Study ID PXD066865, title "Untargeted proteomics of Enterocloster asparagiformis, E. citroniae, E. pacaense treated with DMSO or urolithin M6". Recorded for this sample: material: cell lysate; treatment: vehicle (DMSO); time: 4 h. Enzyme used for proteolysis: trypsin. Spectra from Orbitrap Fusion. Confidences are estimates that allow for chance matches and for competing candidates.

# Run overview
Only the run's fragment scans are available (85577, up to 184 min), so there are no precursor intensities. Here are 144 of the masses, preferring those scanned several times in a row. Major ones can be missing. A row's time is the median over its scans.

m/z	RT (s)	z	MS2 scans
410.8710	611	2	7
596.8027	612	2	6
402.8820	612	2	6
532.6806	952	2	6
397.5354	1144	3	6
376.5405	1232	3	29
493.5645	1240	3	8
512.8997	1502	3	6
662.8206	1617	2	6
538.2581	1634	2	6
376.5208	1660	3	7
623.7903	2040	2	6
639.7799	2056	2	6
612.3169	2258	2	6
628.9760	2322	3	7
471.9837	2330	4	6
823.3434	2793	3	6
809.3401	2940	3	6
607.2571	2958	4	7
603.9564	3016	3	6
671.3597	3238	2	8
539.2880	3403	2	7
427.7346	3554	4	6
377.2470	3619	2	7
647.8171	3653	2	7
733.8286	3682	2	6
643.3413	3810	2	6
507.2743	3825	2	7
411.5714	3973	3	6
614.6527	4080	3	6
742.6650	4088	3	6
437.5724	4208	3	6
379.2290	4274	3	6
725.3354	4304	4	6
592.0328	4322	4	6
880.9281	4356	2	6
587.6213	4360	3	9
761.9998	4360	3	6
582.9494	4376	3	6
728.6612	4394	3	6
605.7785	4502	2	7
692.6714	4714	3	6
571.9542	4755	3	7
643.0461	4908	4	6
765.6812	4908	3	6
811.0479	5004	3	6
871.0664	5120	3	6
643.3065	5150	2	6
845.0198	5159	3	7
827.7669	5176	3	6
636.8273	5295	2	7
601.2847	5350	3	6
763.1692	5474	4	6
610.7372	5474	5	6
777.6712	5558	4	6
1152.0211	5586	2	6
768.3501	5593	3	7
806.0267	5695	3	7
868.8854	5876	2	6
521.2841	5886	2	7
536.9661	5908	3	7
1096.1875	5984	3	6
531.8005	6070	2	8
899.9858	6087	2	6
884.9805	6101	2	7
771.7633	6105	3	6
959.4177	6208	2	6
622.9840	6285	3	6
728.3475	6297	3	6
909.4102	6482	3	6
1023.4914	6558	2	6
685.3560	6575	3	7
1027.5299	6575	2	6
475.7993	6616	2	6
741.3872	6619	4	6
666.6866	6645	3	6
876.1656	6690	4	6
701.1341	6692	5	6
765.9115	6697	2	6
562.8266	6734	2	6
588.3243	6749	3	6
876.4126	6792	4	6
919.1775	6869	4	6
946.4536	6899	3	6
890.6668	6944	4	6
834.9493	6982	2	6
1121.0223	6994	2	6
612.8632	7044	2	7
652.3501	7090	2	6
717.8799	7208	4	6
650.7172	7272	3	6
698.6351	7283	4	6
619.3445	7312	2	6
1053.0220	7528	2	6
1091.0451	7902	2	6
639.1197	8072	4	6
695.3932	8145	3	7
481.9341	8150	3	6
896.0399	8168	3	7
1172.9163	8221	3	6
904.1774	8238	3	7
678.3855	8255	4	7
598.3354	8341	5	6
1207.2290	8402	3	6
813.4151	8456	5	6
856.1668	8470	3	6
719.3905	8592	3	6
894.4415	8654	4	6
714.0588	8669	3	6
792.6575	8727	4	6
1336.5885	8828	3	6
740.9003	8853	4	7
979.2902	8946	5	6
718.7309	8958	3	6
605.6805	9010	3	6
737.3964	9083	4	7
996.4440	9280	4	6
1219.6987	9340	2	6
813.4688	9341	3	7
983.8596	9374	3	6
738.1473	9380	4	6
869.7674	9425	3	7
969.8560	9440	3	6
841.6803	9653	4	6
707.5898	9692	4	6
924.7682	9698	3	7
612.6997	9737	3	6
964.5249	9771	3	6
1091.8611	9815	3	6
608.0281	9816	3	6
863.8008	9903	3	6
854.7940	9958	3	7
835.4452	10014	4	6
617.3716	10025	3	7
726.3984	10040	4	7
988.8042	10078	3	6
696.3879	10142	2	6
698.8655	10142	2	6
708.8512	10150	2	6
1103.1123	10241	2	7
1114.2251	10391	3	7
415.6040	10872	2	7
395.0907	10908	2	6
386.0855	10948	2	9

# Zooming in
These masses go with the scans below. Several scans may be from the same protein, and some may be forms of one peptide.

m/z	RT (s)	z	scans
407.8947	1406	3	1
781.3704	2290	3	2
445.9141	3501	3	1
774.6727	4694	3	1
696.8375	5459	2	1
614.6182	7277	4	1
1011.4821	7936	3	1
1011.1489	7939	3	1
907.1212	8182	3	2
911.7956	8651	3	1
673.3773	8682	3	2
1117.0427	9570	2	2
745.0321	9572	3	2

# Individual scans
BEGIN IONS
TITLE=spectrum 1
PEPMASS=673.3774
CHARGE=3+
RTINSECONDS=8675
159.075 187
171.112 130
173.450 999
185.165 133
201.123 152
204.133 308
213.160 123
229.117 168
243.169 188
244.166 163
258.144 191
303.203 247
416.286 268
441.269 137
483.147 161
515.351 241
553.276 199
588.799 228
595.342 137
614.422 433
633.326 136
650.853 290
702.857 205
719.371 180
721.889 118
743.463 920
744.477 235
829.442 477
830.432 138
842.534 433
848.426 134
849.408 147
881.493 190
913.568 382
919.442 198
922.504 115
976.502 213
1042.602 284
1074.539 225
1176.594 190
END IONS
Proposed peptides:
- SAVSQKDLFEAVEVVLVGK (confidence 0.99)
Fragment assignments: 159.075: b2 | 171.112: int(AV) | 185.165: int(VL-CO) | 201.123: int(DL-CO) | 204.133: y2 | 213.160: int(VL) | 229.117: int(DL) | 258.144: b3 | 303.203: y3 | 416.286: y4 | 441.269: int(EVVL) | 515.351: y5 | 553.276: b10^2+ | 588.799: b11^2+ | 595.342: y11^2+ | 614.422: y6 | 702.857: b13^2+ | 743.463: y7 | 829.442: b8 | 842.534: y8 | 913.568: y9 | 976.502: b9 | 1042.602: y10 | 1176.594: b11

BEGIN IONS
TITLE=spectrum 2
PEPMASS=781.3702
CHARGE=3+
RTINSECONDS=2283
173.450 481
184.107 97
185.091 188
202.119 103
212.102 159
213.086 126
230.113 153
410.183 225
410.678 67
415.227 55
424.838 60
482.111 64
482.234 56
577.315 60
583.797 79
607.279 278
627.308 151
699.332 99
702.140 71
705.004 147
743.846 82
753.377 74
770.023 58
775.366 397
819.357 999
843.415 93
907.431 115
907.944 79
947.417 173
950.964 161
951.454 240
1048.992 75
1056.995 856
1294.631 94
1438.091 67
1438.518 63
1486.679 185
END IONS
Proposed peptides:
- QTPDSGAAKPQSQVQPDGSGSGSR (confidence 0.90)
Fragment assignments: 202.119: a2 | 212.102: b2-H2O | 213.086: b2-NH3 | 230.113: b2 | 410.183: y9^2+ | 607.279: y7 | 705.004: y22^3+ | 743.846: y15^2+ | 775.366: parent-H2O^3+ | 819.357: y9 | 843.415: y17^2+ | 947.417: y10 | 950.964: y20^2+ | 1056.995: y22^2+ | 1486.679: y15

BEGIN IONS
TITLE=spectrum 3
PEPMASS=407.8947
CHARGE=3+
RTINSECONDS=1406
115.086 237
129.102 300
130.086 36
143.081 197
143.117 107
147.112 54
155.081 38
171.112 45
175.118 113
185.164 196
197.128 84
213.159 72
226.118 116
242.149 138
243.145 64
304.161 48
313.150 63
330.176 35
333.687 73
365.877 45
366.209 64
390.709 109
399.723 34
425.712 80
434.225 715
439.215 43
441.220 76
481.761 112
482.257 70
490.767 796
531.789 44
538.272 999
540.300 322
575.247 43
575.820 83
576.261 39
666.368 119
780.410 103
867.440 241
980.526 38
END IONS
Proposed peptides:
- AAVLSNKPHER (confidence 0.99)
Fragment assignments: 115.086: a2 | 143.081: b2 | 143.117: int(AV-CO) | 171.112: int(AV) | 175.118: y1 | 185.164: int(VL-CO) | 213.159: int(VL) | 242.149: b3 | 243.145: int(NK) | 304.161: y2 | 330.176: int(SNK) | 333.687: y5^2+ | 390.709: y6^2+ | 425.712: y7-NH3^2+ | 434.225: y7^2+ | 441.220: y3 | 481.761: y8-H2O^2+ | 482.257: y8-NH3^2+ | 490.767: y8^2+ | 531.789: y9-NH3^2+ | 538.272: y4 | 540.300: y9^2+ | 575.820: y10^2+ | 666.368: y5 | 780.410: y6 | 867.440: y7 | 980.526: y8

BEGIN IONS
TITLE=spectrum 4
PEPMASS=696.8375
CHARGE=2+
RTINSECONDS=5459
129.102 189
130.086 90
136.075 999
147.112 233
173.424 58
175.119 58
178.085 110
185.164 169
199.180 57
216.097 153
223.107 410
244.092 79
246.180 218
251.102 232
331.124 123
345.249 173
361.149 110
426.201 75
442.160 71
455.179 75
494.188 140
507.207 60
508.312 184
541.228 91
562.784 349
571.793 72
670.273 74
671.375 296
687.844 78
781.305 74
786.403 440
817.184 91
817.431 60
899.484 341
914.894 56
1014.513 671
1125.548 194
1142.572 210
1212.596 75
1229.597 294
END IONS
Proposed peptides:
- YSQDLDYYVVK (confidence 0.99)
Fragment assignments: 129.102: y1-H2O | 130.086: y1-NH3 | 136.075: Y immonium | 147.112: y1 | 216.097: int(SQ) | 223.107: a2 | 244.092: int(QD) | 246.180: y2 | 251.102: b2 | 331.124: int(SQD) | 345.249: y3 | 361.149: b3-H2O | 426.201: int(YYV) | 442.160: int(DYY) | 494.188: b4 | 507.207: int(DLDY) | 508.312: y4 | 541.228: int(DYYV) | 562.784: y9-H2O^2+ | 571.793: y9^2+ | 671.375: y5 | 786.403: y6 | 899.484: y7 | 1014.513: y8 | 1125.548: y9-NH3 | 1142.572: y9 | 1229.597: y10

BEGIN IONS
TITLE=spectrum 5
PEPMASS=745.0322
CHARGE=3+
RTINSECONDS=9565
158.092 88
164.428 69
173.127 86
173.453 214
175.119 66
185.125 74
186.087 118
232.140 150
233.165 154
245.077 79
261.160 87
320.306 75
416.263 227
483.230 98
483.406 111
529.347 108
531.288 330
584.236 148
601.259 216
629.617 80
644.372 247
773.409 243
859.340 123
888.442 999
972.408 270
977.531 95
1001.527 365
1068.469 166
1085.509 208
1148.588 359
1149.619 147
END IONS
Proposed peptides:
- NATENAPC[+58.0055]IIFIDEIDAIGR (confidence 0.90)
Fragment assignments: 158.092: a2 | 175.119: y1 | 186.087: b2 | 232.140: y2 | 233.165: int(IF-CO) | 245.077: int(DE) | 261.160: int(IF) | 416.263: y4 | 531.288: y5 | 584.236: b6-NH3 | 601.259: b6 | 644.372: y6 | 773.409: y7 | 888.442: y8 | 972.408: b9 | 1001.527: y9 | 1068.469: b10-NH3 | 1148.588: y10

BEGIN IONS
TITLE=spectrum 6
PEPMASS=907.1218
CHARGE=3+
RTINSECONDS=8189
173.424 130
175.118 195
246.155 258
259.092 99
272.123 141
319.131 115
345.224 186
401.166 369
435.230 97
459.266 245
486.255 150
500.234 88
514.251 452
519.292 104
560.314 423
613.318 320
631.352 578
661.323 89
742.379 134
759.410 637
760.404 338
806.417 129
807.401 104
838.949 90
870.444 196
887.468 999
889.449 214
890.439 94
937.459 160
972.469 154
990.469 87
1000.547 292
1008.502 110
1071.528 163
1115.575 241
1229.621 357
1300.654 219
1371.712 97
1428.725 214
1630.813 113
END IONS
Proposed peptides:
- AAEEIVFETVTTGAANDIQQATNVAR (confidence 0.99)
Fragment assignments: 175.118: y1 | 246.155: y2 | 259.092: int(EE) | 272.123: b3 | 345.224: y3 | 401.166: b4 | 435.230: y8-H2O^2+ | 459.266: y4 | 486.255: a5 | 514.251: b5 | 560.314: y5 | 613.318: b6 | 631.352: y6 | 742.379: b7-H2O | 759.410: y7 | 807.401: y16-NH3^2+ | 870.444: y8-NH3 | 887.468: y8 | 972.469: b9-H2O | 990.469: b9 | 1000.547: y9 | 1071.528: b10-H2O | 1115.575: y10 | 1229.621: y11 | 1300.654: y12 | 1428.725: y14 | 1630.813: y16

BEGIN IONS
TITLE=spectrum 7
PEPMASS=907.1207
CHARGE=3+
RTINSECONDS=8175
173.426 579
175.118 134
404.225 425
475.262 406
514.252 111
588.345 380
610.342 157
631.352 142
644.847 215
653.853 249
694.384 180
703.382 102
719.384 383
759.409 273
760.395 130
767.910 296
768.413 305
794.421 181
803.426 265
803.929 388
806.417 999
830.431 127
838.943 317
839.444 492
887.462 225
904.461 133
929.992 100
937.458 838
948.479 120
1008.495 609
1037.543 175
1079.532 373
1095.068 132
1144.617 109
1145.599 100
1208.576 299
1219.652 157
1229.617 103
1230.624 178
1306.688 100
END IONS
Same precursor as scan 6 and at about the same time. Recurring here: that scan's b5, y1, y6, y7, y8 and y11.
Proposed peptides:
- AAEEIVFETVTTGAANDIQQATNVAR (confidence 0.90)
Fragment assignments: 175.118: y1 | 514.252: b5 | 631.352: y6 | 759.409: y7 | 760.395: b7 | 887.462: y8 | 1229.617: y11

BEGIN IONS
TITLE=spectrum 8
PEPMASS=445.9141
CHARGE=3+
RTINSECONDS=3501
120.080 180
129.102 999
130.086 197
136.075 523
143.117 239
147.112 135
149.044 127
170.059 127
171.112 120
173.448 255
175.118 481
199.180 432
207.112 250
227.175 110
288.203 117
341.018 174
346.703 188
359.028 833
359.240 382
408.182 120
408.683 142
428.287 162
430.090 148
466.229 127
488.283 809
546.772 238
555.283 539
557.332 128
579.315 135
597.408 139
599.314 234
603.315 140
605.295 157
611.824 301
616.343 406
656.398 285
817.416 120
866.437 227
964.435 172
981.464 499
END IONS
Proposed peptides:
- ILKDSYQEAIR (confidence 0.99)
Fragment assignments: 136.075: Y immonium | 175.118: y1 | 199.180: a2 | 227.175: b2 | 288.203: y2 | 359.240: y3 | 488.283: y4 | 546.772: y9-NH3^2+ | 555.283: y9^2+ | 557.332: b5 | 599.314: y5-NH3 | 603.315: y10-NH3^2+ | 611.824: y10^2+ | 616.343: y5 | 866.437: y7 | 964.435: y8-NH3 | 981.464: y8

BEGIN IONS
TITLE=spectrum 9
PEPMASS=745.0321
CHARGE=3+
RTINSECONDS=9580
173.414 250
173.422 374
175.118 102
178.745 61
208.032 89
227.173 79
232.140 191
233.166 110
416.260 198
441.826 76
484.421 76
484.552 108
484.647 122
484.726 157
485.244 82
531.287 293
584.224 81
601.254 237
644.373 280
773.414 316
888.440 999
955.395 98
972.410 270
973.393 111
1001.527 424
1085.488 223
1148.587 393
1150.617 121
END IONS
Same precursor as scan 5 and at about the same time. Shared peaks include that scan's y2, y4, y5, y6, y7, y8, y9 and y10.
Proposed peptides:
- NATENAPC[+58.0055]IIFIDEIDAIGR (confidence 0.90)
Fragment assignments: 175.118: y1 | 227.173: int(II) | 232.140: y2 | 416.260: y4 | 485.244: int(PC[+58.0055]II) | 531.287: y5 | 584.224: b6-NH3 | 601.254: b6 | 644.373: y6 | 773.414: y7 | 888.440: y8 | 972.410: b9 | 1001.527: y9 | 1085.488: b10 | 1148.587: y10

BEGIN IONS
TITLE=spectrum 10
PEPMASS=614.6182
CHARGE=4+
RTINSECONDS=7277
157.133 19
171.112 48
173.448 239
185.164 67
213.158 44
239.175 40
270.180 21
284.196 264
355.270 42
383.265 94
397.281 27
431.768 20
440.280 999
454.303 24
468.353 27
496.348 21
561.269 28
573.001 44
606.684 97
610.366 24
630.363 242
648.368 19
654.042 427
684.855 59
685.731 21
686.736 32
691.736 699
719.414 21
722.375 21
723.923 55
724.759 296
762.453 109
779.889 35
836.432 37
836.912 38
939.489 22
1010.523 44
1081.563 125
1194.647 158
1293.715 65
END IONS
Proposed peptides:
- GLLVLAATNRPEILDPALLRPGR (confidence 0.90)
Fragment assignments: 171.112: b2 | 185.164: int(LV-CO) | 213.158: int(LV) | 284.196: b3 | 355.270: a4 | 383.265: b4 | 397.281: int(LVLA) | 431.768: y8-NH3^2+ | 440.280: y8^2+ | 468.353: a5 | 496.348: b5 | 573.001: y15^3+ | 606.684: y16^3+ | 610.366: parent-NH3^4+ | 630.363: y17^3+ | 654.042: y18^3+ | 691.736: y19^3+ | 723.923: y13^2+ | 724.759: y20^3+ | 762.453: y21^3+

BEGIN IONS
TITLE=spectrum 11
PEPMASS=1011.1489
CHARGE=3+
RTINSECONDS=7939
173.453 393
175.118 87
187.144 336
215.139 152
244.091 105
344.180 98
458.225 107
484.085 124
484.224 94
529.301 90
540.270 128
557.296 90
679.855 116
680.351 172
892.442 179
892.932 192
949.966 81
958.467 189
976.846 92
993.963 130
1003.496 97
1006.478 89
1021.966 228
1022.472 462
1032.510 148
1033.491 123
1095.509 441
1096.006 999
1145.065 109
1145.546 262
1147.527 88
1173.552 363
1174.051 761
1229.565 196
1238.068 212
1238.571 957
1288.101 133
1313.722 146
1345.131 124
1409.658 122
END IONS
Proposed peptides:
- TLENVEGVFGSDYFDIVNGERESEGIR (confidence 0.99)
Fragment assignments: 175.118: y1 | 187.144: a2 | 215.139: b2 | 344.180: b3 | 458.225: b4 | 529.301: a5 | 540.270: b5-NH3 | 557.296: b5 | 679.855: y12^2+ | 680.351: y12^2+ 13C | 892.442: y15^2+ | 949.966: y16^2+ | 958.467: y8-NH3 | 1021.966: y18^2+ | 1022.472: y18^2+ 13C | 1032.510: y9 | 1095.509: y19^2+ | 1096.006: y19^2+ 13C | 1145.065: y20^2+ | 1173.552: y21^2+ | 1174.051: y21^2+ 13C | 1229.565: y22-NH3^2+ | 1238.068: y22^2+

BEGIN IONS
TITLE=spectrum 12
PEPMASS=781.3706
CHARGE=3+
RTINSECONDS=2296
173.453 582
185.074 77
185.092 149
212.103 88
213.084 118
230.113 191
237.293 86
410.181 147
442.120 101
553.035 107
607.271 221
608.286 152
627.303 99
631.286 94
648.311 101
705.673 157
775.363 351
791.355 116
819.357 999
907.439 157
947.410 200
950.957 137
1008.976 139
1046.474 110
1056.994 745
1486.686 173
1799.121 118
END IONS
Same precursor as scan 2 and at about the same time. The peaks in common include that scan's b2, y7, y9, y9^2+, y10, y15, y20^2+ and y22^2+.
Proposed peptides:
- QTPDSGAAKPQSQVQPDGSGSGSR (confidence 0.90)
Fragment assignments: 212.103: b2-H2O | 213.084: b2-NH3 | 230.113: b2 | 410.181: y9^2+ | 607.271: y7 | 631.286: y13^2+ | 775.363: parent-H2O^3+ | 819.357: y9 | 907.439: y19^2+ | 947.410: y10 | 950.957: y20^2+ | 1046.474: y11 | 1056.994: y22^2+ | 1486.686: y15

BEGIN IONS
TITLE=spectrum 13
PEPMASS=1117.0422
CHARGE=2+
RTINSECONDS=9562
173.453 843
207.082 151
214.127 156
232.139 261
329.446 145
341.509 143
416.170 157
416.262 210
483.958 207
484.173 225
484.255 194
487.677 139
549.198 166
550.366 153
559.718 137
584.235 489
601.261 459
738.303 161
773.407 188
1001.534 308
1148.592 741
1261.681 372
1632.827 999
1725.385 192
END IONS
The same neutral mass as scan 9, in a different charge state and at about the same time. Recurring here: scan 9's b6, y2, y4, y7, y9 and y10.
Proposed peptides:
- NATENAPC[+58.0055]IIFIDEIDAIGR (confidence 0.90)
Fragment assignments: 232.139: y2 | 416.170: b4 | 416.262: y4 | 584.235: b6-NH3 | 601.261: b6 | 773.407: y7 | 1001.534: y9 | 1148.592: y10 | 1261.681: y11 | 1632.827: y14

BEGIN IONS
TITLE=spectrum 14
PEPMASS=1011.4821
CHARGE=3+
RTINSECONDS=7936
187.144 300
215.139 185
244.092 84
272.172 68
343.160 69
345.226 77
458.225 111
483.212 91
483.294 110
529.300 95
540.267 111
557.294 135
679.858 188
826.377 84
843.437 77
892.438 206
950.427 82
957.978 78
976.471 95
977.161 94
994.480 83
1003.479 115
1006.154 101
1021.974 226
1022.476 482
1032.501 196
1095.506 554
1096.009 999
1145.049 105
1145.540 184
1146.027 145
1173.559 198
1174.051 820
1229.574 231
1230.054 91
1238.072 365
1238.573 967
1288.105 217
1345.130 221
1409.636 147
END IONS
Proposed peptides:
- TLENVEGVFGSDYFDIVNGERESEGIR via the M+1 peak (confidence 0.70)
- TLENVEGVFGSDYFDIVN(deam)GERESEGIR (confidence 0.20)
Deamidation and a 13C precursor both add about 1 Da.
Fragment assignments (top candidate): 187.144: a2 | 215.139: b2 | 343.160: int(ENV) | 345.226: y3 | 458.225: b4 | 529.300: a5 | 540.267: b5-NH3 | 557.294: b5 | 679.858: y12^2+ | 892.438: y15^2+ | 1021.974: y18^2+ | 1022.476: y18^2+ 13C | 1032.501: y9 | 1095.506: y19^2+ | 1096.009: y19^2+ 13C | 1145.049: y20^2+ | 1173.559: y21^2+ | 1174.051: y21^2+ 13C | 1229.574: y22-NH3^2+ | 1238.072: y22^2+ | 1238.573: y22^2+ 13C

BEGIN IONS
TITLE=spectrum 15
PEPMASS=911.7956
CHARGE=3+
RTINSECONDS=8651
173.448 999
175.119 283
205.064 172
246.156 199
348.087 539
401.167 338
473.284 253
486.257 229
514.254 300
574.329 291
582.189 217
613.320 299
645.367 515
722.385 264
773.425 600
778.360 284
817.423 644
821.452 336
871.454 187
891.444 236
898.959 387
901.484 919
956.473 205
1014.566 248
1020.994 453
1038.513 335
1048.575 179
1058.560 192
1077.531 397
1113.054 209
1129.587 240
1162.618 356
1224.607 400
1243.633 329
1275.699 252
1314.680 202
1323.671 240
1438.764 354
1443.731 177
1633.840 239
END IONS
Proposed peptides:
- AAEEIVFETVTTGAANDIQQATNLAR (confidence 0.99)
Fragment assignments: 175.119: y1 | 246.156: y2 | 401.167: b4 | 473.284: y4 | 486.257: a5 | 514.254: b5 | 574.329: y5 | 613.320: b6 | 645.367: y6 | 773.425: y7 | 901.484: y8 | 1014.566: y9 | 1129.587: y10 | 1243.633: y11 | 1314.680: y12

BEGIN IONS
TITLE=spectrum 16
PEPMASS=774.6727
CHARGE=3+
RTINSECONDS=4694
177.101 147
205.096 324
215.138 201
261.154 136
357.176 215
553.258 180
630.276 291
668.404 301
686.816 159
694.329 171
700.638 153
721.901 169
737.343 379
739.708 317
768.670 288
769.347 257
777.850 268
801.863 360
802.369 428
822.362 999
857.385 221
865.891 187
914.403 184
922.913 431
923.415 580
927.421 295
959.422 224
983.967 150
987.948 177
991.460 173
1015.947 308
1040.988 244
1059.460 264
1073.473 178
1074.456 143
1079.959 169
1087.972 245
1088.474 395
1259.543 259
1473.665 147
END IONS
Proposed peptides:
- FGSGENQETIWNHPGDEYNK (confidence 0.99)
Fragment assignments: 177.101: a2 | 205.096: b2 | 215.138: int(TI) | 261.154: y2 | 553.258: y4 | 630.276: y10^2+ | 686.816: y11^2+ | 737.343: y12^2+ | 768.670: parent-H2O^3+ | 801.863: y13^2+ | 802.369: y13^2+ 13C | 822.362: y7 | 857.385: y14-NH3^2+ | 865.891: y14^2+ | 914.403: y15-NH3^2+ | 922.913: y15^2+ | 923.415: y15^2+ 13C | 959.422: y8 | 1015.947: y17^2+ | 1059.460: y18^2+ | 1073.473: y9 | 1087.972: y19^2+ | 1088.474: y19^2+ 13C | 1259.543: y10 | 1473.665: y12

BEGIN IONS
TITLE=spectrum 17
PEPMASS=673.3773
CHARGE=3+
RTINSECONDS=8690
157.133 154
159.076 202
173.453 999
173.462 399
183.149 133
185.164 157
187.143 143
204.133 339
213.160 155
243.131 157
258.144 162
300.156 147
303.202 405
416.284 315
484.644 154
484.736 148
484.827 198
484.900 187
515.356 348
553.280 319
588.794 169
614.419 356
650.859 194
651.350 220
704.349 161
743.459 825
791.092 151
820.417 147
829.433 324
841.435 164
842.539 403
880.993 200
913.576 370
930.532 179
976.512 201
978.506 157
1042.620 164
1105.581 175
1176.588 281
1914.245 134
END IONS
Same precursor as scan 1 and at about the same time. Shared peaks include scan 1's y3, y4, y5, y6, y7, y8, y9 and y10.
Proposed peptides:
- SAVSQKDLFEAVEVVLVGK (confidence 0.99)
Fragment assignments: 159.076: b2 | 185.164: int(VL-CO) | 204.133: y2 | 213.160: int(VL) | 258.144: b3 | 300.156: int(EAV) | 303.202: y3 | 416.284: y4 | 515.356: y5 | 553.280: b10^2+ | 588.794: b11^2+ | 614.419: y6 | 743.459: y7 | 829.433: b8 | 842.539: y8 | 880.993: y16^2+ | 913.576: y9 | 930.532: y17^2+ | 976.512: b9 | 1042.620: y10 | 1176.588: b11

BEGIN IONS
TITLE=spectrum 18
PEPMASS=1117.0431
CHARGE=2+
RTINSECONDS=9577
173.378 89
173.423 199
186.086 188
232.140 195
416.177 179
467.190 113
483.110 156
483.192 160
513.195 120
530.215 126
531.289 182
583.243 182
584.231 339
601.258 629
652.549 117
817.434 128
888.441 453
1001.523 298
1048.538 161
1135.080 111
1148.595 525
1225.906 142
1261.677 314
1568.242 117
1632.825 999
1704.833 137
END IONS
Same precursor as scan 13 and at about the same time. The peaks in common include that scan's b4, b6, y2, y9, y10, y11 and y14.
Proposed peptides:
- NATENAPC[+58.0055]IIFIDEIDAIGR (confidence 0.90)
Fragment assignments: 186.086: b2 | 232.140: y2 | 416.177: b4 | 513.195: b5-NH3 | 530.215: b5 | 531.289: y5 | 583.243: b6-H2O | 584.231: b6-NH3 | 601.258: b6 | 888.441: y8 | 1001.523: y9 | 1148.595: y10 | 1261.677: y11 | 1632.825: y14

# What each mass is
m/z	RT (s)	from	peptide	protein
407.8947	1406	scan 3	AAVLSNKPHER	HAD hydrolase, family IA, variant 3 (C0D4V2)
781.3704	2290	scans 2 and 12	QTPDSGAAKPQSQVQPDGSGSGSR	ftsH
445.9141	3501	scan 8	ILKDSYQEAIR	ftsH
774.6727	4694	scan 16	FGSGENQETIWNHPGDEYNK	ftsH
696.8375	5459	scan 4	YSQDLDYYVVK	ftsH
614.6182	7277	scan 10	GLLVLAATNRPEILDPALLRPGR	ftsH
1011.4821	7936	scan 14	TLENVEGVFGSDYFDIVNGERESEGIR via the M+1 peak (uncertain)	HAD hydrolase, family IA, variant 3 (C0D4V2)
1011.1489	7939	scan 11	TLENVEGVFGSDYFDIVNGERESEGIR	HAD hydrolase, family IA, variant 3 (C0D4V2)
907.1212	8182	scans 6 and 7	AAEEIVFETVTTGAANDIQQATNVAR	ftsH
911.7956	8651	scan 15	AAEEIVFETVTTGAANDIQQATNLAR	a variant or close relative of ftsH
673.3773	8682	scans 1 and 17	SAVSQKDLFEAVEVVLVGK	ftsH
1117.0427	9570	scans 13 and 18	NATENAPC[+58.0055]IIFIDEIDAIGR	ftsH
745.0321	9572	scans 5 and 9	NATENAPC[+58.0055]IIFIDEIDAIGR	ftsH

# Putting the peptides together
- Scans 1, 2, 4, 5, 6, 7, 8, 9, 10, 12, 13, 15, 16, 17 and 18: 9 peptides of ATP-dependent zinc metalloprotease FtsH (ftsH, A0ABV2G1N1, Enterocloster citroniae) or of its close relatives.
- Scans 3, 11 and 14: 2 peptides of HAD hydrolase, family IA, variant 3 (CLOSTASPAR_04299, C0D4V2, [Clostridium] asparagiforme). These scans cover residues 114-151 of its 232 residues.